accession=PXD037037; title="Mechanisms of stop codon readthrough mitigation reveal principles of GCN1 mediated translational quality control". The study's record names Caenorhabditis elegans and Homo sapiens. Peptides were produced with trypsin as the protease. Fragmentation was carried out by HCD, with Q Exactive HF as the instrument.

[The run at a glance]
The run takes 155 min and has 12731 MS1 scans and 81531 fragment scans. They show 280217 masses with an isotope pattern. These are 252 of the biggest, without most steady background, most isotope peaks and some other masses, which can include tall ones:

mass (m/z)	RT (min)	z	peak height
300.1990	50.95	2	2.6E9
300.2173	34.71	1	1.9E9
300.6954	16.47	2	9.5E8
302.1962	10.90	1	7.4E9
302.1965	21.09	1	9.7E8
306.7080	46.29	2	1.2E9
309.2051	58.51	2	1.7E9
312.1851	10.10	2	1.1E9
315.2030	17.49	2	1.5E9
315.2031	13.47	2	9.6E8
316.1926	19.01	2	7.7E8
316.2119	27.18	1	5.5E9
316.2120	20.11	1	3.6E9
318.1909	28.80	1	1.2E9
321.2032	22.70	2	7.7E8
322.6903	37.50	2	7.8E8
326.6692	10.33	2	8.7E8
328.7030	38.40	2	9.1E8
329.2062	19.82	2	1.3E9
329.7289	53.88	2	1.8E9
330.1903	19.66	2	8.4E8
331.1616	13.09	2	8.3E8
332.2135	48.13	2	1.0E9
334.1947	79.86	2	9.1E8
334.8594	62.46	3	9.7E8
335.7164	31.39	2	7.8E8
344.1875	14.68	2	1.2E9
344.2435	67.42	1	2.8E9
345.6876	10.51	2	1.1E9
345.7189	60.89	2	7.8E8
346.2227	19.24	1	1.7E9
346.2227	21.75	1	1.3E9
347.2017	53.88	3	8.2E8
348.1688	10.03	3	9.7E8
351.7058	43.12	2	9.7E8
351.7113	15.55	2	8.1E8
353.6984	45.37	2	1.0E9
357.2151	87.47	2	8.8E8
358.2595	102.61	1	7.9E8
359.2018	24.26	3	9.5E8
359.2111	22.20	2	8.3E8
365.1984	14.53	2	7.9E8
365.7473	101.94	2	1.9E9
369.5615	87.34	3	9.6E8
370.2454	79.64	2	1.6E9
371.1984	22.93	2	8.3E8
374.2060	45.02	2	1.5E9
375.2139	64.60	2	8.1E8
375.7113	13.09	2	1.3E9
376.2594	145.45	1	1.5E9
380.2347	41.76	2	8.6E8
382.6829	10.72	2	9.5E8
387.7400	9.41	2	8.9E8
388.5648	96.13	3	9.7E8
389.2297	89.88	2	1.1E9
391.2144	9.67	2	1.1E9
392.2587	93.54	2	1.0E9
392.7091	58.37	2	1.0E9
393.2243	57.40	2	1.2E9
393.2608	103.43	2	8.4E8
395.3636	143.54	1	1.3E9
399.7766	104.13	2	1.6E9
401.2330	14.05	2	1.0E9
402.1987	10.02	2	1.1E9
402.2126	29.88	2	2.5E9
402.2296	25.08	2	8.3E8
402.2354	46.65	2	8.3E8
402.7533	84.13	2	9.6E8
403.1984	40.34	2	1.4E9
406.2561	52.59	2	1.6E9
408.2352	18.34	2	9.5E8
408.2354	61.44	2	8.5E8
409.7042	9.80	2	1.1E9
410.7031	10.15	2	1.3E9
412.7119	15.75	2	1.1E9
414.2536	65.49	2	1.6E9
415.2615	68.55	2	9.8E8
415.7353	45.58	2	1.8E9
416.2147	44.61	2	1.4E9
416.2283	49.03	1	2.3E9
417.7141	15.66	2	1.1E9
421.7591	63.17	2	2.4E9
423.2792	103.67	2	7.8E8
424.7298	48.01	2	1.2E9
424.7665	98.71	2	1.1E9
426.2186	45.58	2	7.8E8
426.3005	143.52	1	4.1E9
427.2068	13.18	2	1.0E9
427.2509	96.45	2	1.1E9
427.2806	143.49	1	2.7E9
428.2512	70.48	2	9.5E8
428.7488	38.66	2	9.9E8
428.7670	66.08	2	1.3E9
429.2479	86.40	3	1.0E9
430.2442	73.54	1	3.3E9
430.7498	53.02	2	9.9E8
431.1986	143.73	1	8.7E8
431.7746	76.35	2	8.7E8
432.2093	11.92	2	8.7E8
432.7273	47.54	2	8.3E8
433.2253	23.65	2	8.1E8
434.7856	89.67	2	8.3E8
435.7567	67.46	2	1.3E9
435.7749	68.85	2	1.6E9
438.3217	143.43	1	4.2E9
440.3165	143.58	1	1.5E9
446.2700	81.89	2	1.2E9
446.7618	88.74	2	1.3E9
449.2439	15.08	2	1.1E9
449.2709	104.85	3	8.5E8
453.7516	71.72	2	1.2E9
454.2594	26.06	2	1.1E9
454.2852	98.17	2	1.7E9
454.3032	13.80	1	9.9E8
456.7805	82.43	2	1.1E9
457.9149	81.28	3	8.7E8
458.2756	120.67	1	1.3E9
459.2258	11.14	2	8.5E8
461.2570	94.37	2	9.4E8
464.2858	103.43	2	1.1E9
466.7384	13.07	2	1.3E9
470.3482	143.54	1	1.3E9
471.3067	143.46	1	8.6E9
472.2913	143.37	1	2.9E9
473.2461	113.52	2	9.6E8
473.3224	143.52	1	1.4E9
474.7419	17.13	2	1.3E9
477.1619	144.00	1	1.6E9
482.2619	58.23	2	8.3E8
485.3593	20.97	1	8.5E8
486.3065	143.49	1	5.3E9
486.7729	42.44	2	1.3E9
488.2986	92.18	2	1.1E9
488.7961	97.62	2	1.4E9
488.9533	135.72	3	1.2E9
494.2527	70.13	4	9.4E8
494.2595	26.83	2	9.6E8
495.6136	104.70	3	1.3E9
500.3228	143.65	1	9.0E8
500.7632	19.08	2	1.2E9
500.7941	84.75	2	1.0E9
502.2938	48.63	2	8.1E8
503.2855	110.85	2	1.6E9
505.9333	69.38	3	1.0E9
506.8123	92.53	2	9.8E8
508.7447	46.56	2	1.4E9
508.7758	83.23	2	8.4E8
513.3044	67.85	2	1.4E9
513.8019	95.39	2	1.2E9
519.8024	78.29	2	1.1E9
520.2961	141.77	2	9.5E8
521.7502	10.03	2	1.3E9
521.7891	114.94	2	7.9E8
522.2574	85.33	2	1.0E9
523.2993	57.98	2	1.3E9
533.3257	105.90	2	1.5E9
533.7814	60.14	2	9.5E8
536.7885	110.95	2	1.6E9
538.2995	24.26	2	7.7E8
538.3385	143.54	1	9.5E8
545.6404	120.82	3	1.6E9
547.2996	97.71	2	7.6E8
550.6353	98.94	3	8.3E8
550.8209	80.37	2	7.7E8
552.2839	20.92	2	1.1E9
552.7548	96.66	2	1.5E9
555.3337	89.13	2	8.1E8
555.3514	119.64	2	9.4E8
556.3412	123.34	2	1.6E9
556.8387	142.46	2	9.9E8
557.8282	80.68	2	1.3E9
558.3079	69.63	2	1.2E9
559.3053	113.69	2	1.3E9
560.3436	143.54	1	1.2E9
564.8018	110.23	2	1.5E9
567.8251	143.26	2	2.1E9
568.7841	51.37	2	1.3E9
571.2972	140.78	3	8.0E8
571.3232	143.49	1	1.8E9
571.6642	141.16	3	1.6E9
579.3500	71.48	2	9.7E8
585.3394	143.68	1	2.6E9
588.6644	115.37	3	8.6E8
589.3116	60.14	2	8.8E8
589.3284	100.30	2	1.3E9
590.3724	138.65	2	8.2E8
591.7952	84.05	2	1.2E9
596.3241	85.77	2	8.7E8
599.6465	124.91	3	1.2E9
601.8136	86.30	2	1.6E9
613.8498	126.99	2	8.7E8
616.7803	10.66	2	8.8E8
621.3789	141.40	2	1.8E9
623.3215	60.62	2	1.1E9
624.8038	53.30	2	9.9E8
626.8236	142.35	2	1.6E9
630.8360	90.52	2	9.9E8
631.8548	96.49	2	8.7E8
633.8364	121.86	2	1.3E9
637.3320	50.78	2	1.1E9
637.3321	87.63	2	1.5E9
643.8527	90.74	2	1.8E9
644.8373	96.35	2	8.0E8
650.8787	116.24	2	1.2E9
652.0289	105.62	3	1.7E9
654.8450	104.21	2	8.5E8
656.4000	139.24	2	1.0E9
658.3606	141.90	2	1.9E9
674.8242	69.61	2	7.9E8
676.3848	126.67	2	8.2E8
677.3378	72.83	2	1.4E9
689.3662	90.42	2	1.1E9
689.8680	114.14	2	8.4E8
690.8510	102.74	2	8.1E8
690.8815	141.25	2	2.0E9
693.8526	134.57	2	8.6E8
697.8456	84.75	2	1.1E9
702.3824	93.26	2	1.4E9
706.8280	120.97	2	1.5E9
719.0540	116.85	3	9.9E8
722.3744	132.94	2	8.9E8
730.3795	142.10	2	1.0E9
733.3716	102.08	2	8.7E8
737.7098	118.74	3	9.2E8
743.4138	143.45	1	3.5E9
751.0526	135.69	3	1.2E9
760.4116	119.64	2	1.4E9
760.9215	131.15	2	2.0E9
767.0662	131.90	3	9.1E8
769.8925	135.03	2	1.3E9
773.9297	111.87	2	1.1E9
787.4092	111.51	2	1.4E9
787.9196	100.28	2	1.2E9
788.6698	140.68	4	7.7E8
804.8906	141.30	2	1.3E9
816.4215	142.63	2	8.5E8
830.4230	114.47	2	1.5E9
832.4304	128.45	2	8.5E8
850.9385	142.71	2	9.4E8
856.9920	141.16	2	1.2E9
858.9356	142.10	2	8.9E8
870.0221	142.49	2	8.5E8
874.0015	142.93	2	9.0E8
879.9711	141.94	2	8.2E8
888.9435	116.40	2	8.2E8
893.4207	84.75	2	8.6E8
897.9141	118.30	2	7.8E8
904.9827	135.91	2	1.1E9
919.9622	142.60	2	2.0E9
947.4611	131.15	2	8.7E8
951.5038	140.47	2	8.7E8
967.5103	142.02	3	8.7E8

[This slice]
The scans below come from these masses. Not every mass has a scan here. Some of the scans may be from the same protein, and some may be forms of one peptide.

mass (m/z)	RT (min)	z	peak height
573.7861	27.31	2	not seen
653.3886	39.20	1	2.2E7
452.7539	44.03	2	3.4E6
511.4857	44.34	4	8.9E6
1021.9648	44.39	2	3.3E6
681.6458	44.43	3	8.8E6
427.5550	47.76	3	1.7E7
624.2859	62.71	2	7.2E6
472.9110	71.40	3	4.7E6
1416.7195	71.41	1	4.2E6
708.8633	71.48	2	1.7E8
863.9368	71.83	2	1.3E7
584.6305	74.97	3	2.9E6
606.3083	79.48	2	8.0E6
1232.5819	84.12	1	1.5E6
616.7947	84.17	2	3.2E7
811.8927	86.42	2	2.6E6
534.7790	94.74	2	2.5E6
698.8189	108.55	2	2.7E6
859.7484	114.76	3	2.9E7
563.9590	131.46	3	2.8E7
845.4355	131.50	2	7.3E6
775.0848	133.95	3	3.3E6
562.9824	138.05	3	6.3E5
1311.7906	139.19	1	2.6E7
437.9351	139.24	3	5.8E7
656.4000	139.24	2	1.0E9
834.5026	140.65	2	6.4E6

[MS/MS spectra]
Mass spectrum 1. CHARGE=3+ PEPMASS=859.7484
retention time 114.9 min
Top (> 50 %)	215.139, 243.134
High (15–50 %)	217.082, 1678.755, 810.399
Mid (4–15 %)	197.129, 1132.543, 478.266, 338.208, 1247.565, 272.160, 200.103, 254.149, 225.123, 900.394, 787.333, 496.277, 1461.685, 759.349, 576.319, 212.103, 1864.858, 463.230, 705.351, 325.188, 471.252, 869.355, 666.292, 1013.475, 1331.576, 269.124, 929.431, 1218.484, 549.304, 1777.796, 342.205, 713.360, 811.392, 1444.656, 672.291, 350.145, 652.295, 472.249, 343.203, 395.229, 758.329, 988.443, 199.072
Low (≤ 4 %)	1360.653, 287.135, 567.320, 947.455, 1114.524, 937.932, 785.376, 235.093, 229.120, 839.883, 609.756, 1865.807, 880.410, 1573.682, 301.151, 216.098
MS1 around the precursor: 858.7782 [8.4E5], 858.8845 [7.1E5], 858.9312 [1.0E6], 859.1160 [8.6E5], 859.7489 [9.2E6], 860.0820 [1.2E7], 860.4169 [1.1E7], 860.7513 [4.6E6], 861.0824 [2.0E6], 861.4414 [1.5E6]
Match: EILGTAQSVGC(+57.02)TIDGQHPHDIIES
Est. probability: 0.90
From: Large ribosomal subunit protein uL11 (rpl-12, P61866)
Annotated peaks: 215.139: a2+; 243.134: b2+; 217.082: y2-H2O+; 1678.755: y15+; 810.399: y7+; 1132.543: y10+; 338.208: b3-H2O+; 1247.565: y11+; 272.160: int LGT; 200.103: int AQ; 254.149: int LGT-H2O; 225.123: b2-H2O+; 496.277: b5-H2O+; 1461.685: y13+; 576.319: int PHDII; 1864.858: b18+; 463.230: int PHDI; 269.124: int AQS-H2O; 929.431: y8-H2O+; 1777.796: y16+; 342.205: int DII; 713.360: y6+; 1444.656: y13-NH3+; 350.145: int PHD; 395.229: b4-H2O+; 988.443: y18-NH3++; 1360.653: y12+; 287.135: int AQS; 567.320: b6-H2O+; 947.455: y8+; 1114.524: y10-H2O+; 235.093: y2+; 229.120: int ID; 839.883: y15++; 880.410: y16-H2O++; 301.151: int TAQ; 216.098: int QS

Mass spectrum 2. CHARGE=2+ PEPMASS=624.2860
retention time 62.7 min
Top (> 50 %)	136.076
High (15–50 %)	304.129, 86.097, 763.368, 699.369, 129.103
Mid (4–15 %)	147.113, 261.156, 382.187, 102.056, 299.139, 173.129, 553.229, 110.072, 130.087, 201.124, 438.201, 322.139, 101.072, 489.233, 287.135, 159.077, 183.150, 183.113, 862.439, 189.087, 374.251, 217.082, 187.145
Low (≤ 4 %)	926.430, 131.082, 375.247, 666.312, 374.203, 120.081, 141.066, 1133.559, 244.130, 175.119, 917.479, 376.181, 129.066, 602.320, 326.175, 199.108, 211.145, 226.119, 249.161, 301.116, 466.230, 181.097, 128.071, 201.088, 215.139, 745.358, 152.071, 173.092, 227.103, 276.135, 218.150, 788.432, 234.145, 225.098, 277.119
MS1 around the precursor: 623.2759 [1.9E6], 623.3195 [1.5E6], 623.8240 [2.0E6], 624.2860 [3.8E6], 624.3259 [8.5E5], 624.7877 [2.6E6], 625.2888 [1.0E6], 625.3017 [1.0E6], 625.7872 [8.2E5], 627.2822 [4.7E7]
Match: GTYYPLDGM(+15.99)SK
Est. probability: 0.99
From: arginine kinase (argk-1, O45518)
Annotated peaks: 136.076: imm. Y; 304.129: b3-H2O+; 86.097: imm. L/I; 763.368: y7+; 699.369: y7-CH4SO+; 129.103: y1-H2O+; 147.113: y1+; 382.187: y7++; 553.229: y5+; 130.087: y1-NH3+; 438.201: y4+; 322.139: b3+; 489.233: y5-CH4SO+; 159.077: b2+; 183.150: int PL-CO; 926.430: y8+; 131.082: a2+; 666.312: y6+; 374.203: y4-CH4SO+; 141.066: b2-H2O+; 211.145: int PL; 745.358: y7-H2O+; 234.145: y2+; 277.119: y5++

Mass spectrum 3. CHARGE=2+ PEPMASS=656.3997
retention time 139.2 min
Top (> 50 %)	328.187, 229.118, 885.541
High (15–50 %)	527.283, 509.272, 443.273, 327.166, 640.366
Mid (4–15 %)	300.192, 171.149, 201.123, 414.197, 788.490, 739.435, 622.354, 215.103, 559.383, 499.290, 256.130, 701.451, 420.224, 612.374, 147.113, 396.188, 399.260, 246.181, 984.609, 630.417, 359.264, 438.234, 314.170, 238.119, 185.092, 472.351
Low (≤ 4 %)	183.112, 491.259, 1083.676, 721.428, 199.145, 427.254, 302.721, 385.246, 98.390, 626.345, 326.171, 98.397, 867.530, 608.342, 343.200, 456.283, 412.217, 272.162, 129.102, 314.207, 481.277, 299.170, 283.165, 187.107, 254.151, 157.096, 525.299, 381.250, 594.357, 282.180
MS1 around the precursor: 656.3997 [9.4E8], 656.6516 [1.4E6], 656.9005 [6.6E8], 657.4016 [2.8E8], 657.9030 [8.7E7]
Match: IDVVPSAASLIVK
Est. probability: 0.99
From: Large ribosomal subunit protein uL11 (rpl-12, P61866)
Annotated peaks: 328.187: b3+; 229.118: b2+; 885.541: y9+; 527.283: int PSAASL; 443.273: y9++; 327.166: int PSAA; 300.192: a3+; 171.149: int VV-CO; 201.123: a2+; 414.197: int PSAAS; 788.490: y8+; 215.103: int DV; 559.383: y5+; 256.130: int PSA; 701.451: y7+; 147.113: y1+; 399.260: a4+; 246.181: y2+; 984.609: y10+; 630.417: y6+; 359.264: y3+; 314.170: int DVV; 238.119: int PSA-H2O; 185.092: int PS; 472.351: y4+; 1083.676: y11+; 199.145: int VV; 427.254: b4+; 385.246: int ASLI; 867.530: y9-H2O+; 343.200: int AASL; 272.162: int ASL; 129.102: y1-H2O+; 314.207: int SLI; 187.107: int DV-CO; 254.151: int ASL-H2O; 157.096: int PS-CO

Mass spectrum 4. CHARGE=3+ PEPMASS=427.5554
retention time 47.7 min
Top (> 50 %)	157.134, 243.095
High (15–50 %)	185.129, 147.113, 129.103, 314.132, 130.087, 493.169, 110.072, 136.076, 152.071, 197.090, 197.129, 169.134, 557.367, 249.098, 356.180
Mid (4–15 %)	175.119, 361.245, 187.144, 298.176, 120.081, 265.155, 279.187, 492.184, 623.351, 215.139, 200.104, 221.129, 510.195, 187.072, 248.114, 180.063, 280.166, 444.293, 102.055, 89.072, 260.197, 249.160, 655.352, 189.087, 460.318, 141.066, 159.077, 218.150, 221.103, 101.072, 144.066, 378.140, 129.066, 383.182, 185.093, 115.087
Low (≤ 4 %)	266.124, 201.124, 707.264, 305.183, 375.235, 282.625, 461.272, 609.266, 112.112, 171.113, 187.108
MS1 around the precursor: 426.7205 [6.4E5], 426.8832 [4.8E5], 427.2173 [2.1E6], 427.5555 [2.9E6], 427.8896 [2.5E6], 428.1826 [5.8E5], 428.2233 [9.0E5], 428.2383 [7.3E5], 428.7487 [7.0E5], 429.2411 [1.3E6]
Match: QHEDVDPVTIK
Est. probability: 0.99
From: arginine kinase (argk-1, O45518)
Annotated peaks: 147.113: y1+; 129.103: y1-H2O+; 130.087: y1-NH3+; 493.169: b4-NH3+; 110.072: imm. H; 557.367: y5+; 249.098: b2-NH3+; 361.245: y3+; 298.176: int PVT; 279.187: y5++; 492.184: b4-H2O+; 510.195: b4+; 248.114: b2-H2O+; 280.166: int PVT-H2O; 102.055: imm. E; 260.197: y2+; 460.318: y4+; 101.072: a1+; 378.140: b3-NH3+; 266.124: b2+; 707.264: b6-NH3+; 609.266: b5+

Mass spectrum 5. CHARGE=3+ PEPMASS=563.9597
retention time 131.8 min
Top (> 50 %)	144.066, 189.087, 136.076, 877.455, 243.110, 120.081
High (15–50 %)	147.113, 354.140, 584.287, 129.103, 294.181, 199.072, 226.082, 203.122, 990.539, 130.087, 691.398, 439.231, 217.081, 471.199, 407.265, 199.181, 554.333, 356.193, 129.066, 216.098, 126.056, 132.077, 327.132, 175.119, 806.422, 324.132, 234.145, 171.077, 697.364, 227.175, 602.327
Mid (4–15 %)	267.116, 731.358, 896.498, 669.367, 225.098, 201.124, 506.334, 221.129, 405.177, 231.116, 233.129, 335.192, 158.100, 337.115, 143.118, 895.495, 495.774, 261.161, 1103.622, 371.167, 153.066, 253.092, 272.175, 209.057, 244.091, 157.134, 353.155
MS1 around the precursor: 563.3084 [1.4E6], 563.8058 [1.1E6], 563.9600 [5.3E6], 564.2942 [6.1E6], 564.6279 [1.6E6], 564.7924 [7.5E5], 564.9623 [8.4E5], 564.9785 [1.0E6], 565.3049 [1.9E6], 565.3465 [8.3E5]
Match: DTQNQLIADHFLFK
Est. probability: 0.99
From: arginine kinase (argk-1, O45518)
Annotated peaks: 189.087: a2+; 877.455: y7+; 120.081: imm. F; 147.113: y1+; 129.103: y1-H2O+; 294.181: y2+; 199.072: b2-H2O+; 990.539: y8+; 130.087: y1-NH3+; 691.398: y5+; 439.231: y7++; 217.081: b2+; 471.199: int ADHF; 407.265: y3+; 554.333: y4+; 356.193: int NQL; 327.132: b3-H2O+; 806.422: y6+; 324.132: int ADH; 495.774: y8++; 1103.622: y9+; 371.167: int QNQ

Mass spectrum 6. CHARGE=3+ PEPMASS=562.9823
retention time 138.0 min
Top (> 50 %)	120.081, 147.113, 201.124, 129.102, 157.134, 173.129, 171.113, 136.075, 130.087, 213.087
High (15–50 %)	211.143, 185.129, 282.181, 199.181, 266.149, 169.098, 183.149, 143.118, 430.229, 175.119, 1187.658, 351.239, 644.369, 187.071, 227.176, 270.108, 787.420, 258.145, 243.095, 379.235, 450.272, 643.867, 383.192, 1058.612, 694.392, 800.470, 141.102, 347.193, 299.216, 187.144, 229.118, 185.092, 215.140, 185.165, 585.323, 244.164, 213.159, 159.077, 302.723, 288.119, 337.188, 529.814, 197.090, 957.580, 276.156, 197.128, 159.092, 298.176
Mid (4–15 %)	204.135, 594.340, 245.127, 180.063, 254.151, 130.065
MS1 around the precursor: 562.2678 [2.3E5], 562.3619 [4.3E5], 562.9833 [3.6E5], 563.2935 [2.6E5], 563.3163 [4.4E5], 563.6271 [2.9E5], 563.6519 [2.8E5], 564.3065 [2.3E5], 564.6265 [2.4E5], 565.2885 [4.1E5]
Match: LGETVETLDRLLAEK
Est. probability: 0.99
From: Protein CASP (ceh-44, Q8IA98)
Annotated peaks: 147.113: y1+; 129.102: y1-H2O+; 171.113: b2+; 130.087: y1-NH3+; 143.118: a2+; 1187.658: y10+; 644.369: y11++ isotope; 270.108: int GET-H2O; 787.420: y14++; 258.145: y2-H2O+; 643.867: y11++; 383.192: b4-H2O+; 1058.612: y9+; 694.392: y12++; 347.193: y3+; 585.323: y10-H2O++; 288.119: int GET; 529.814: y9++; 957.580: y8+; 276.156: y2+; 594.340: y10++

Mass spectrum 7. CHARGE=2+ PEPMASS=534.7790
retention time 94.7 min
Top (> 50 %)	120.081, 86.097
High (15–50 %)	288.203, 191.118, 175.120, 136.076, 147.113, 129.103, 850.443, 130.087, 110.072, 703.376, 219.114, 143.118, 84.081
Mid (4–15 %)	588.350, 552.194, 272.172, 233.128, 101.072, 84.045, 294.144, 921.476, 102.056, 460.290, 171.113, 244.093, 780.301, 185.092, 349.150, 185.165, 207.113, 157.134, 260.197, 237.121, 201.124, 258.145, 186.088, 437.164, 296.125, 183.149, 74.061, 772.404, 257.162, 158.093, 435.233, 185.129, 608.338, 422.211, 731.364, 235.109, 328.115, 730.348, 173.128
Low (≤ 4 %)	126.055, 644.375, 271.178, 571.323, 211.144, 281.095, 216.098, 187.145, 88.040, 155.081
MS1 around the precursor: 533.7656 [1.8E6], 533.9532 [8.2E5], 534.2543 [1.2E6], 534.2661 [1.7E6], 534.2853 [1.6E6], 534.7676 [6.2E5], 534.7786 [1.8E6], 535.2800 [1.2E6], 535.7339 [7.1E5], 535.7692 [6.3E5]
Match: FAFDQSVVR
Est. probability: 0.99
From: Protein CASP (ceh-44, Q8IA98)
Annotated peaks: 120.081: imm. F; 191.118: a2+; 175.120: y1+; 850.443: y7+; 703.376: y6+; 219.114: b2+; 588.350: y5+; 101.072: imm. Q; 84.045: imm. Q-NH3; 921.476: y8+; 460.290: y4+; 257.162: y2-NH3+; 158.093: y1-NH3+; 571.323: y5-NH3+; 88.040: imm. D

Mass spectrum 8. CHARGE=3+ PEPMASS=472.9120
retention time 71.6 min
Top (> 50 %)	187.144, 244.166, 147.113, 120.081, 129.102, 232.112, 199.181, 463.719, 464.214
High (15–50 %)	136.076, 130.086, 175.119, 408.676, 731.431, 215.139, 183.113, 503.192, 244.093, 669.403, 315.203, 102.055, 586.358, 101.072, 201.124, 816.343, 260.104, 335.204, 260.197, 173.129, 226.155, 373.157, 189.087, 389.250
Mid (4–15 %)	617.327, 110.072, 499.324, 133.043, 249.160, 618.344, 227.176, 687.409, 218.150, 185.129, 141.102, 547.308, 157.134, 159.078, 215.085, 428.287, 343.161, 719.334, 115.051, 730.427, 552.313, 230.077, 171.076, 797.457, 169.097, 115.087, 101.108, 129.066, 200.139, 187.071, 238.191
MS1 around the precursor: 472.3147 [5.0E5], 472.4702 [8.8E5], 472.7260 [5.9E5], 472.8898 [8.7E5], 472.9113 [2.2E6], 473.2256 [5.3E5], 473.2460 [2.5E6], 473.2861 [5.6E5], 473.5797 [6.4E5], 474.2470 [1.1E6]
Match: C(+57.02)VGGEVGATSALAPK
Est. probability: 0.99
From: Large ribosomal subunit protein uL11 (rpl-12, P61866)
Annotated peaks: 244.166: y2+; 147.113: y1+; 129.102: y1-H2O+; 232.112: a2+; 130.086: y1-NH3+; 503.192: b5+; 244.093: int GGE; 315.203: y3+; 102.055: imm. E; 586.358: y6+; 260.104: b2+; 335.204: y7-H2O++; 226.155: y2-H2O+; 499.324: y5+; 133.043: a1+; 687.409: y7+; 428.287: y4+; 343.161: int VGGE; 797.457: y9-H2O+; 101.108: imm. K

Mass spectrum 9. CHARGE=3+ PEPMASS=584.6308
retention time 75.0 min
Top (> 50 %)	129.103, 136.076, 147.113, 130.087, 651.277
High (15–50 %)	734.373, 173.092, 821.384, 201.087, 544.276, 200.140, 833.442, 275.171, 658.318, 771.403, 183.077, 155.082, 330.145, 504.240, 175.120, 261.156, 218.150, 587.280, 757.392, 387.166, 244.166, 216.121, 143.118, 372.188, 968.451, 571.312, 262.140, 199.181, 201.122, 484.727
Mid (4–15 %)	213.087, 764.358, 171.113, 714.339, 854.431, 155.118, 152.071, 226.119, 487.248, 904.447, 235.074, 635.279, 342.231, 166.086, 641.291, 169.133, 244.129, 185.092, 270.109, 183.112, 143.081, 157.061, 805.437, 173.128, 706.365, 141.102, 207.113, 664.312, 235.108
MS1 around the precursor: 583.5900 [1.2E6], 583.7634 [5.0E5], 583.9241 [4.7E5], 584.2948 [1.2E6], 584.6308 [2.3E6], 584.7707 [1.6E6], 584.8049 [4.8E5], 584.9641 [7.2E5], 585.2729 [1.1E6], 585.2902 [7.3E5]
Match: KIEEAYVM(+15.99)LNGPDGAK selected as M+1
Est. probability: 0.99
From: arginine kinase (argk-1, O45518)
Annotated peaks: 129.103: y1-H2O+; 136.076: imm. Y; 147.113: y1+; 130.087: y1-NH3+; 734.373: b6+; 544.276: y6+; 200.140: y2-H2O+; 833.442: b7+; 275.171: y3+; 658.318: y7+; 771.403: y8+; 218.150: y2+; 372.188: y4-H2O+; 571.312: b5+; 201.122: y2-NH3+; 487.248: y5+; 641.291: y7-NH3+; 244.129: y5++; 270.109: int GPD

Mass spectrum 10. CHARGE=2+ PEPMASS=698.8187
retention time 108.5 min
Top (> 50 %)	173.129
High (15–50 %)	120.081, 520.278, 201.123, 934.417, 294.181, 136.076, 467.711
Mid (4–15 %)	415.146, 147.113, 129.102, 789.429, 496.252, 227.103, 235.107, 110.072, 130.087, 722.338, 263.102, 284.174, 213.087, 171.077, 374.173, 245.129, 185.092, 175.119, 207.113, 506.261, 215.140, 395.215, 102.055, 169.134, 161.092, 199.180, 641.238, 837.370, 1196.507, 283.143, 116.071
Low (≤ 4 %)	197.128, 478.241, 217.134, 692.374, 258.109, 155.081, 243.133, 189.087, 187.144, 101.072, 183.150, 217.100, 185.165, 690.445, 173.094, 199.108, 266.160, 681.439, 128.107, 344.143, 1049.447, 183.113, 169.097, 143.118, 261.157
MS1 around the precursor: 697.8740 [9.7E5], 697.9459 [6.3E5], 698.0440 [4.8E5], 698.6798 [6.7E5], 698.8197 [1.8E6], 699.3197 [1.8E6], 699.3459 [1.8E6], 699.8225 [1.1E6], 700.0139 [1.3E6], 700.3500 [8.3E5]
Match: SIFDPDSDPEFK
Est. probability: 0.99
From: R151.8A protein (R151.8A, G5EG26)
Annotated peaks: 173.129: a2+; 120.081: imm. F; 520.278: y4+; 201.123: b2+; 934.417: y8+; 294.181: y2+; 467.711: y8++; 415.146: int DPDS; 147.113: y1+; 129.102: y1-H2O+; 227.103: int PE; 235.107: int FD-CO; 130.087: y1-NH3+; 722.338: y6+; 263.102: int FD; 213.087: int DP; 374.173: int PEF; 185.092: int DP-CO; 102.055: imm. E; 641.238: int PDSDPE; 837.370: y7+; 1196.507: y10+; 199.108: int PE-CO; 1049.447: y9+; 183.113: b2-H2O+

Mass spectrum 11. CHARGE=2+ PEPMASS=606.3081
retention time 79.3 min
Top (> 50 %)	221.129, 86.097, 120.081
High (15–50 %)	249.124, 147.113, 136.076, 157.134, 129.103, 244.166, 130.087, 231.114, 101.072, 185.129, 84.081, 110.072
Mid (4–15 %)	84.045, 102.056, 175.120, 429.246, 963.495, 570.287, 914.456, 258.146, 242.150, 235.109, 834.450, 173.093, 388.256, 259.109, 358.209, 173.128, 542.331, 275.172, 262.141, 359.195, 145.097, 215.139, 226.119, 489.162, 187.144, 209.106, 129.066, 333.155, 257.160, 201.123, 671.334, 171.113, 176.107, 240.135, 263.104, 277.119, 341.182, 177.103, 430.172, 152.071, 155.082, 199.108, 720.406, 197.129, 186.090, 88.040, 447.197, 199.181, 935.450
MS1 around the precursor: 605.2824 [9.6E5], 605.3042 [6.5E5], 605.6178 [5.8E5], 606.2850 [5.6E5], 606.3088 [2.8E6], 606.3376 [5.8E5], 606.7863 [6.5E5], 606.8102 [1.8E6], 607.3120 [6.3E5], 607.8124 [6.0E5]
Match: TFENGFQIQK
Est. probability: 0.99
From: Retrotransposon-like protein 1 (retr-1, P34431)
Annotated peaks: 221.129: a2+; 86.097: imm. L/I; 120.081: imm. F; 249.124: b2+; 147.113: y1+; 129.103: y1-H2O+; 130.087: y1-NH3+; 231.114: b2-H2O+; 101.072: imm. Q; 84.081: imm. K-NH3; 84.045: imm. E-H2O; 102.056: imm. E; 963.495: y8+; 258.146: y2-NH3+; 242.150: int QI; 834.450: y7+; 388.256: y3+; 259.109: int FE-H2O; 275.172: y2+; 333.155: int GFQ; 257.160: y2-H2O+; 277.119: int FE; 720.406: y6+; 447.197: int NGFQ

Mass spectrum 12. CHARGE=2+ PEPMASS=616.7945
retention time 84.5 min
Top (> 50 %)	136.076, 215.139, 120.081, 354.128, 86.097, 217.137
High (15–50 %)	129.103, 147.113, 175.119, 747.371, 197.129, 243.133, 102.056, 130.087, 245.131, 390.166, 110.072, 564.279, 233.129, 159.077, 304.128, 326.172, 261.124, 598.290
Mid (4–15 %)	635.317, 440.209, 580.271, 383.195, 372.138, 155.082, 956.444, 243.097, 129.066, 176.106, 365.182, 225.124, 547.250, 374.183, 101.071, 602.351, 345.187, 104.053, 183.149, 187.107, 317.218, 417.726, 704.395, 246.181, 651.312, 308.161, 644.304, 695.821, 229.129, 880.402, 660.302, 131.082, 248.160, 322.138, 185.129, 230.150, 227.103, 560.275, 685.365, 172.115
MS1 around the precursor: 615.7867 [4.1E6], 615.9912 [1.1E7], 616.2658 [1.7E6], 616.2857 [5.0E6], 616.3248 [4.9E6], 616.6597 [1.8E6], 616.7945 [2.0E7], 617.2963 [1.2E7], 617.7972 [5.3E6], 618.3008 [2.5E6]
Match: GTYYPLDGMSK selected as M+1
Est. probability: 0.90
From: arginine kinase (argk-1, O45518)
Annotated peaks: 136.076: imm. Y; 86.097: imm. L/I; 129.103: y1-H2O+; 147.113: y1+; 747.371: y7+; 130.087: y1-NH3+; 159.077: b2+; 304.128: b3-H2O+; 326.172: int PLD; 365.182: y3+; 374.183: y7++; 104.053: imm. M; 131.082: a2+; 322.138: b3+

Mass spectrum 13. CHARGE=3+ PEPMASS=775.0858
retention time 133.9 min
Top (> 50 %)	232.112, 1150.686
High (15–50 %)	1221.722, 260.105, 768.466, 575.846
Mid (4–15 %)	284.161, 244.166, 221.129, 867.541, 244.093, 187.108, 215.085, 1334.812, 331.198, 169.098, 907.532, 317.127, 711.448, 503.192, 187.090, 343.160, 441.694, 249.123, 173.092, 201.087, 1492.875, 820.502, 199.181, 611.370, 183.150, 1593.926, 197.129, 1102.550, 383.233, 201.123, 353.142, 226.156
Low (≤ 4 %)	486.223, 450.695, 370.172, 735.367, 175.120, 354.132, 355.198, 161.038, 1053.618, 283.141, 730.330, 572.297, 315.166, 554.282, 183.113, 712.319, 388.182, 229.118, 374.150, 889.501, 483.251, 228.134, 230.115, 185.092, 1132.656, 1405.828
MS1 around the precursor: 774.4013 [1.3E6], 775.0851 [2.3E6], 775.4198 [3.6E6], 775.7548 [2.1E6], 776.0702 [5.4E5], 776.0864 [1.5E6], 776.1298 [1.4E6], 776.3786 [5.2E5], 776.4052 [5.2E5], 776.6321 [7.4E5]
Compared with scan 8, this peptide measures about 906.52 Da heavier. Shared peaks include scan 8's b2+, b5+ and y2+. Shifted by that mass: that scan's y1+ to 1053.618 (y10+ here), y3+ to 1221.722 (y12+ here), y4+ to 1334.812 (y13+ here), y5+ to 1405.828 (y14+ here), y6+ to 1492.875 (y15+ here).
Match: C(+57.02)VGGEVGATSALAPK(+58.01)VGPLGLSPK
Est. probability: 0.75
From: Large ribosomal subunit protein uL11 (rpl-12, P61866), if the peptide is right
Annotated peaks: 232.112: a2+; 1150.686: y11+; 1221.722: y12+; 260.105: b2+; 768.466: y8+; 575.846: y11++; 284.161: int PK(+58.01); 244.166: y2+; 867.541: y9+; 244.093: int GGE; 1334.812: y13+; 331.198: y3+; 169.098: int AP; 317.127: b3+; 711.448: y7+; 503.192: b5+; 343.160: int VGGE; 173.092: int AT; 1492.875: y15+; 611.370: y12++; 1593.926: y16+; 383.233: int PK(+58.01)V; 201.123: int LS; 226.156: y2-H2O+; 355.198: int APK(+58.01); 1053.618: y10+; 730.330: b8+; 183.113: int LS-H2O; 712.319: b8-H2O+; 229.118: int EV; 374.150: b4+; 228.134: int VGA; 230.115: int GAT; 185.092: int SP; 1132.656: y11-H2O+; 1405.828: y14+

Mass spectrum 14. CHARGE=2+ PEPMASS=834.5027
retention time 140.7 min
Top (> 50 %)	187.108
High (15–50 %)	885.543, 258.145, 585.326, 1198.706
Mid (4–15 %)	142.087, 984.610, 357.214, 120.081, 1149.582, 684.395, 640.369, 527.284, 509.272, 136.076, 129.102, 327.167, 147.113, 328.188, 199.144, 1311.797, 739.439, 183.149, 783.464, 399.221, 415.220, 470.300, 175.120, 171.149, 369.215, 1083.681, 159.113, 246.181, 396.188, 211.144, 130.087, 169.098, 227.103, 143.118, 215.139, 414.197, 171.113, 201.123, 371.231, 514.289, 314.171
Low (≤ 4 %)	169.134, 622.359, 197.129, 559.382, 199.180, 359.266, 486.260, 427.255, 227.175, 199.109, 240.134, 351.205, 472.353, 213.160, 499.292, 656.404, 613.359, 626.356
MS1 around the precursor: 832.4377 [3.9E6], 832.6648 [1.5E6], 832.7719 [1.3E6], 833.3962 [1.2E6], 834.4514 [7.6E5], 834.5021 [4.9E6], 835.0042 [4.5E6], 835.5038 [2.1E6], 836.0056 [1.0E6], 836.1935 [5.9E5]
Compared with scan 3, the neutral mass is about 356.21 Da heavier. Shared peaks include that scan's y1+, y2+, y3+, y4+, y5+, y9+, y10+ and y11+. Moved by the same mass: scan 3's b2+ to 585.326 (b5+ here), b3+ to 684.395 (b6+ here), b4+ to 783.464 (b7+ here).
Match: VAK(+58.01)IDVVPSAASLIVK
Est. probability: 0.75
From: Large ribosomal subunit protein uL11 (rpl-12, P61866), if the peptide is right
Annotated peaks: 885.543: y9+; 585.326: b5+; 1198.706: y12+; 984.610: y10+; 357.214: b3+; 684.395: b6+; 527.284: int PSAASL; 129.102: y1-H2O+; 327.167: int PSAA; 147.113: y1+; 328.188: int IDV; 1311.797: y13+; 783.464: b7+; 415.220: int K(+58.01)ID; 470.300: b4+; 1083.681: y11+; 246.181: y2+; 130.087: y1-NH3+; 143.118: a2+; 414.197: int PSAAS; 171.113: b2+; 371.231: int AK(+58.01)I; 514.289: int K(+58.01)IDV; 314.171: int DVV; 559.382: y5+; 359.266: y3+; 486.260: int AK(+58.01)ID; 427.255: int IDVV; 472.353: y4+; 656.404: y13++

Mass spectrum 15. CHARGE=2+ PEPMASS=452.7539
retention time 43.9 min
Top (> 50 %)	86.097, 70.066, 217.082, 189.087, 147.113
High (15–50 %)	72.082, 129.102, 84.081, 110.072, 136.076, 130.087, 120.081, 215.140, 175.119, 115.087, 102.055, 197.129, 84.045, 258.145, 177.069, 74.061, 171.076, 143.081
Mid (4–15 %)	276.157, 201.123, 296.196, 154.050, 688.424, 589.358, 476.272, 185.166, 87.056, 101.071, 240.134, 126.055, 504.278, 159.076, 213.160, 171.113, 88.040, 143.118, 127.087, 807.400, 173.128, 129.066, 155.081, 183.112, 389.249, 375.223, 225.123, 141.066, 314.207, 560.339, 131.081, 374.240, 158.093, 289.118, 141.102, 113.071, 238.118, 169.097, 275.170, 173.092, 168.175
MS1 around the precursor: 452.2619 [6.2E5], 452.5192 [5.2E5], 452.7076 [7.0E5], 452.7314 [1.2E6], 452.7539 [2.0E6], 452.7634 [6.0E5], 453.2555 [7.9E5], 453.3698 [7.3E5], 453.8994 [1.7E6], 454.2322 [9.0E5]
Match: SEVLTVEK
Est. probability: 0.99
From: Thioredoxin domain-containing protein 9 (txdc-9, Q11183)
Annotated peaks: 86.097: imm. L/I; 217.082: b2+; 189.087: a2+; 147.113: y1+; 72.082: imm. V; 129.102: y1-H2O+; 84.081: imm. K-NH3; 130.087: y1-NH3+; 102.055: imm. E; 84.045: imm. E-H2O; 258.145: y2-H2O+; 74.061: imm. T; 276.157: y2+; 296.196: int VLT-H2O; 688.424: y6+; 589.358: y5+; 476.272: y4+; 375.223: y3+; 314.207: int VLT

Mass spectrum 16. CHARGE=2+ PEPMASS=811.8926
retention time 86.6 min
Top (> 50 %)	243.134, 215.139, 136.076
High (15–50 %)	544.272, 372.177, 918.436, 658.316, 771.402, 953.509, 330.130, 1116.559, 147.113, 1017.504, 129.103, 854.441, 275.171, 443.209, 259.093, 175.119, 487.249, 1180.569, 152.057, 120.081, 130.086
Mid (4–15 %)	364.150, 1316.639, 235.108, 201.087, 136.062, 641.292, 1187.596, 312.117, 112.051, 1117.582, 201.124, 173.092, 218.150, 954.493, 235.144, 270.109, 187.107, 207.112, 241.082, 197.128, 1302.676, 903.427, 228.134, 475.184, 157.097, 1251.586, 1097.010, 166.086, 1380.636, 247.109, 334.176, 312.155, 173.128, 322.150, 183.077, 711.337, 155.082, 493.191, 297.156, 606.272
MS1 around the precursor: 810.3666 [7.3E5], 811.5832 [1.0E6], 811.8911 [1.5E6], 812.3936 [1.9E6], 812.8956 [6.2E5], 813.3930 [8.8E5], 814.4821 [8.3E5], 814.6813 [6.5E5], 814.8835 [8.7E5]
Match: IEEAYVM(+15.99)LNGPDGAK
Est. probability: 0.99
From: arginine kinase (argk-1, O45518)
Annotated peaks: 243.134: b2+; 215.139: a2+; 136.076: imm. Y; 544.272: y6+; 372.177: b3+; 918.436: y9+; 658.316: y7+; 771.402: y8+; 953.509: y10-CH4SO+; 330.130: int EEA; 147.113: y1+; 1017.504: y10+; 129.103: y1-H2O+; 854.441: y9-CH4SO+; 275.171: y3+; 443.209: b4+; 259.093: int EE; 487.249: y5+; 1180.569: y11+; 130.086: y1-NH3+; 364.150: int EAY; 235.108: int AY; 201.087: int EA; 641.292: y7-NH3+; 312.117: int EEA-H2O; 201.124: y2-NH3+; 173.092: int EA-CO; 218.150: y2+; 270.109: int GPD; 207.112: int AY-CO; 241.082: int EE-H2O; 228.134: int LN; 1380.636: y13+; 334.176: int AYV; 183.077: int EA-H2O; 155.082: int GP; 493.191: int EEAY; 606.272: b5+

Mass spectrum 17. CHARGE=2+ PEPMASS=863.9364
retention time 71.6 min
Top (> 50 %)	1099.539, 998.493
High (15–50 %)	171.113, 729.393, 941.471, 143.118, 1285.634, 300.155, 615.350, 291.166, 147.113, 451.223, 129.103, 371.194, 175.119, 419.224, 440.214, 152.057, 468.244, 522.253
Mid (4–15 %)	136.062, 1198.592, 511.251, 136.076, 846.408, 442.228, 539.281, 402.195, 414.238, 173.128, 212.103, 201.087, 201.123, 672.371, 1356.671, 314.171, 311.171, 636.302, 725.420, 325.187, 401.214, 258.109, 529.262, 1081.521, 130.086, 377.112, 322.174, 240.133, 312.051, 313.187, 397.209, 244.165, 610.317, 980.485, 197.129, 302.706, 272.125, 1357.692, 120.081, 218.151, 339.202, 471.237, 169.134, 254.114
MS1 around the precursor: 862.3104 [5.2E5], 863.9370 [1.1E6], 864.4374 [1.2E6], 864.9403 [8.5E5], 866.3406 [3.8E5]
Match: GLEAASVTGPDGGPVQGSK
Est. probability: 0.99
From: CSD domain-containing protein (cey-1, O62213)
Annotated peaks: 1099.539: y12+; 998.493: b11+; 171.113: b2+; 729.393: y8+; 941.471: y10+; 143.118: a2+; 1285.634: y14+; 300.155: b3+; 615.350: y6+; 291.166: y3+; 147.113: y1+; 129.103: y1-H2O+; 371.194: b4+; 419.224: y4+; 1198.592: y13+; 511.251: b6-H2O+; 442.228: b5+; 402.195: y4-NH3+; 414.238: a5+; 173.128: int VT-CO; 212.103: int GGP; 201.087: int EA; 201.123: int VT; 672.371: y7+; 1356.671: y15+; 314.171: int LEA; 311.171: int GGPV; 325.187: int PVQ; 401.214: y4-H2O+; 529.262: b6+; 1081.521: y12-H2O+; 130.086: y1-NH3+; 610.317: b7-H2O+; 980.485: b11-H2O+; 197.129: int PV; 272.125: int EAA; 471.237: y10++; 169.134: int PV-CO; 254.114: int EAA-H2O

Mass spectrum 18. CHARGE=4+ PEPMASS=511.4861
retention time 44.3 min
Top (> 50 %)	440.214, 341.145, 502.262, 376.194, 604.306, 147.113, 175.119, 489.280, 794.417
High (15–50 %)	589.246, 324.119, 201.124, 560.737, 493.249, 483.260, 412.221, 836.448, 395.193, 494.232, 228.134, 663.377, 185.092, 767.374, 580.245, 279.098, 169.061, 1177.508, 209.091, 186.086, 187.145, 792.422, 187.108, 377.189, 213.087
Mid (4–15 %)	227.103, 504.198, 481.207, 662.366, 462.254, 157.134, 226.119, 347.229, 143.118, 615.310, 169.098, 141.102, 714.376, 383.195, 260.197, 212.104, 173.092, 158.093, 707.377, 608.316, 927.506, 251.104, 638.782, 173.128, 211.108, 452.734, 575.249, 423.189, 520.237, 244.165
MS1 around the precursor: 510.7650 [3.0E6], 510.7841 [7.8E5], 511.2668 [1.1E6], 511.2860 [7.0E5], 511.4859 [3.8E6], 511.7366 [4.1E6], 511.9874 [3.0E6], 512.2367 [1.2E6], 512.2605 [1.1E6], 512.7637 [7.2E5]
Match: GIHGEHSESEGGVYDISNR
Est. probability: 0.90
From: arginine kinase (argk-1, O45518)
Annotated peaks: 376.194: y3+; 604.306: y5+; 175.119: y1+; 489.280: y4+; 589.246: b12++; 560.737: b11++; 494.232: b5+; 767.374: y6+; 580.245: b12-H2O++; 143.118: a2+; 158.093: y1-NH3+; 638.782: b13++

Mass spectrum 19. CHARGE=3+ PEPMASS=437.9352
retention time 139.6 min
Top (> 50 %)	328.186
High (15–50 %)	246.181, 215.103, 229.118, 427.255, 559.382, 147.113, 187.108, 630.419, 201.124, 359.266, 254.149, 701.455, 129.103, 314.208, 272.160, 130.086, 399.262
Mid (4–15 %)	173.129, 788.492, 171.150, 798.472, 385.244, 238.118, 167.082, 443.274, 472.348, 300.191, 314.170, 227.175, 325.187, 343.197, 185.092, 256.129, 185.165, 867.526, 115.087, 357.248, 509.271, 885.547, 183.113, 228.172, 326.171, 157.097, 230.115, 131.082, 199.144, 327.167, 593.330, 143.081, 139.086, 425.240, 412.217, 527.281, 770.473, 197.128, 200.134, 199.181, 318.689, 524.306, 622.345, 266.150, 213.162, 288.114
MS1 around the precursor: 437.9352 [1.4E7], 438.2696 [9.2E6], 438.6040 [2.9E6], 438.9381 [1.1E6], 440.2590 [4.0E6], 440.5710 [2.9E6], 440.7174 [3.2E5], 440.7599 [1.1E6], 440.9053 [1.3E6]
The same neutral mass as scan 3, at another charge and at about the same time. Shared peaks include that scan's y3+, y4+, y5+, y6+, y7+, y8+, y9+ and y9++.
Match: IDVVPSAASLIVK
Est. probability: 0.99
From: Large ribosomal subunit protein uL11 (rpl-12, P61866)
Annotated peaks: 328.186: b3+; 246.181: y2+; 215.103: int DV; 229.118: b2+; 427.255: b4+; 559.382: y5+; 147.113: y1+; 187.108: int DV-CO; 630.419: y6+; 201.124: a2+; 359.266: y3+; 254.149: int ASL-H2O; 701.455: y7+; 129.103: y1-H2O+; 314.208: int SLI; 272.160: int ASL; 130.086: y1-NH3+; 399.262: a4+; 788.492: y8+; 171.150: int VV-CO; 385.244: int ASLI; 238.118: int PSA-H2O; 167.082: int PS-H2O; 443.274: y9++; 472.348: y4+; 300.191: a3+; 314.170: int DVV; 227.175: int LI; 343.197: int AASL; 185.092: int PS; 256.129: int PSA; 867.526: y9-H2O+; 115.087: int AA-CO; 885.547: y9+; 228.172: y2-H2O+; 157.097: int PS-CO; 230.115: int SAA; 199.144: int VV; 327.167: int PSAA; 593.330: b6-H2O+; 143.081: int AA; 527.281: int PSAASL; 770.473: y8-H2O+; 197.128: int VP; 199.181: int LI-CO; 524.306: b5+

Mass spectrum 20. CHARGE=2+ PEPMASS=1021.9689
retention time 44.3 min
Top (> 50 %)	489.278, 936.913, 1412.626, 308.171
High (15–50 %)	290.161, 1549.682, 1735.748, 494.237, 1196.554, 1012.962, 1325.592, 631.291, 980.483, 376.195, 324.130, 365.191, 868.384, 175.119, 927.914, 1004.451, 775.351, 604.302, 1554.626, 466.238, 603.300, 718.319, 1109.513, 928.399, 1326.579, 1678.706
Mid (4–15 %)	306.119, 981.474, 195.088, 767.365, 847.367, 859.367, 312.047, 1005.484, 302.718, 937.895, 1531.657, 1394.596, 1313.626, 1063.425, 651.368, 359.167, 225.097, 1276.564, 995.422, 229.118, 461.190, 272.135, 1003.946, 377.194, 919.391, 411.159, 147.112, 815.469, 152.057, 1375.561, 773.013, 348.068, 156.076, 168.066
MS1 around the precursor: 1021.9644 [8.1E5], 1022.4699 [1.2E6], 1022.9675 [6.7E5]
The same neutral mass as scan 18, at another charge and at about the same time. Recurring here: scan 18's b5+, y1+, y3+, y4+, y5+ and y6+.
Match: GIHGEHSESEGGVYDISNR
Est. probability: 0.99
From: arginine kinase (argk-1, O45518)
Annotated peaks: 489.278: y4+; 936.913: y17++; 1412.626: y13+; 308.171: b3+; 290.161: b3-H2O+; 1549.682: y14+; 1735.748: y16+; 494.237: b5+; 1196.554: y11+; 1012.962: parent-H2O++; 1325.592: y12+; 631.291: b6+; 980.483: y9+; 376.195: y3+; 324.130: int HGE; 365.191: b4+; 868.384: y16++; 175.119: y1+; 927.914: y17-H2O++; 775.351: y14++; 604.302: y5+; 1554.626: b15+; 466.238: a5+; 603.300: a6+; 718.319: b7+; 1109.513: y10+; 928.399: y17-NH3++; 1678.706: y15+; 306.119: int HGE-H2O; 195.088: int HG; 767.365: y6+; 847.367: b8+; 859.367: y16-H2O++; 1531.657: y14-H2O+; 1394.596: y13-H2O+; 1063.425: b10+; 359.167: y3-NH3+; 225.097: int HS; 1276.564: b13+; 229.118: int DI; 461.190: int HGEH; 272.135: y2-NH3+; 411.159: int GEHS

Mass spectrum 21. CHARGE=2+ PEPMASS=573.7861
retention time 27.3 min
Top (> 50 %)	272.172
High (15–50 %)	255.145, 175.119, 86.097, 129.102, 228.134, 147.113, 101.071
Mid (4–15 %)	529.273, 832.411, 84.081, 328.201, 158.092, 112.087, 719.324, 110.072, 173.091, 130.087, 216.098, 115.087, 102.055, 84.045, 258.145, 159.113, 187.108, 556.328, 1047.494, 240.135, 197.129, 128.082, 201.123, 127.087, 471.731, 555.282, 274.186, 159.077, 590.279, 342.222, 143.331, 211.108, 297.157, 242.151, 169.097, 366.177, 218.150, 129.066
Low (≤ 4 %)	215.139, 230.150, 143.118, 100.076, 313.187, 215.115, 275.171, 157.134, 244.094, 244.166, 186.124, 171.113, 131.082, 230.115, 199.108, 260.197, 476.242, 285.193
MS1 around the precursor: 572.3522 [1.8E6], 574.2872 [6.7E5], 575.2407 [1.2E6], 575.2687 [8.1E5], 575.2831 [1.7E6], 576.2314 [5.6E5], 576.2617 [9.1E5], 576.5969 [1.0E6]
Match: VSQLENEAEK
Est. probability: 0.99
From: Protein CASP (ceh-44, Q8IA98)
Annotated peaks: 86.097: imm. L/I; 129.102: y1-H2O+; 147.113: y1+; 101.071: imm. Q; 832.411: y7+; 84.081: imm. K-NH3; 719.324: y6+; 130.087: y1-NH3+; 102.055: imm. E; 84.045: imm. E-H2O; 258.145: y2-H2O+; 159.113: a2+; 187.108: b2+; 1047.494: y9+; 471.731: y8-H2O++; 590.279: y5+; 297.157: b3-H2O+; 169.097: b2-H2O+; 476.242: y4+

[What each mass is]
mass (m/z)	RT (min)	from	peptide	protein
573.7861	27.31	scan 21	VSQLENEAEK	ceh-44
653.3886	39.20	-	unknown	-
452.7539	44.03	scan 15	SEVLTVEK	txdc-9
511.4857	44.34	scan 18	GIHGEHSESEGGVYDISNR	argk-1
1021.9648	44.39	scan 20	GIHGEHSESEGGVYDISNR	argk-1
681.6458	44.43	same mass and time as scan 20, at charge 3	GIHGEHSESEGGVYDISNR	argk-1
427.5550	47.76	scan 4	QHEDVDPVTIK	argk-1
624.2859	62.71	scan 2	GTYYPLDGM(+15.99)SK	argk-1
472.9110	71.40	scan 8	C(+57.02)VGGEVGATSALAPK	rpl-12
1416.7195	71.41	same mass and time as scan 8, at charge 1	C(+57.02)VGGEVGATSALAPK	rpl-12
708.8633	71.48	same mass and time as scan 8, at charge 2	C(+57.02)VGGEVGATSALAPK	rpl-12
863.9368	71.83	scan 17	GLEAASVTGPDGGPVQGSK	cey-1
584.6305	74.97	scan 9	KIEEAYVM(+15.99)LNGPDGAK selected as M+1	argk-1
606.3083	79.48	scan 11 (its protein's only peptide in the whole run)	TFENGFQIQK	retr-1 (rests on one peptide)
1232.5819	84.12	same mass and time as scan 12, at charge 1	GTYYPLDGMSK selected as M+1	argk-1
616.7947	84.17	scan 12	GTYYPLDGMSK selected as M+1	argk-1
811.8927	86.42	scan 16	IEEAYVM(+15.99)LNGPDGAK	argk-1
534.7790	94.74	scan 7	FAFDQSVVR	ceh-44
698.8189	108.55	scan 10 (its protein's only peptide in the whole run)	SIFDPDSDPEFK	R151.8A (rests on one peptide)
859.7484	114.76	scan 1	EILGTAQSVGC(+57.02)TIDGQHPHDIIES	rpl-12
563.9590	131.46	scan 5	DTQNQLIADHFLFK	argk-1
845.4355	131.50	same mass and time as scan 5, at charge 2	DTQNQLIADHFLFK	argk-1
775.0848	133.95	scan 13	C(+57.02)VGGEVGATSALAPK(+58.01)VGPLGLSPK (uncertain)	rpl-12, if the peptide is right
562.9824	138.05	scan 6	LGETVETLDRLLAEK	ceh-44
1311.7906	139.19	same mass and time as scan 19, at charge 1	IDVVPSAASLIVK	rpl-12
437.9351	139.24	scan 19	IDVVPSAASLIVK	rpl-12
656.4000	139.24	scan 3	IDVVPSAASLIVK	rpl-12
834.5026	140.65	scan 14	VAK(+58.01)IDVVPSAASLIVK (uncertain)	rpl-12, if the peptide is right

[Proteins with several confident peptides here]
- Scans 1, 3, 8 and 19: 3 peptides of Large ribosomal subunit protein uL11 (rpl-12, P61866). These scans cover residues 17-31, 71-83 and 131-154 of its 165 residues. Scans 13 and 14 may belong here too.
- Scans 2, 4, 5, 9, 12, 16, 18 and 20: 6 peptides of arginine kinase (argk-1, O45518). These scans cover residues 10-36, 181-205 and 325-343 of its 372 residues.
- Scans 6, 7 and 21: 3 peptides of Protein CASP (ceh-44, Q8IA98). These scans cover residues 257-266, 374-388 and 593-601 of its 621 residues.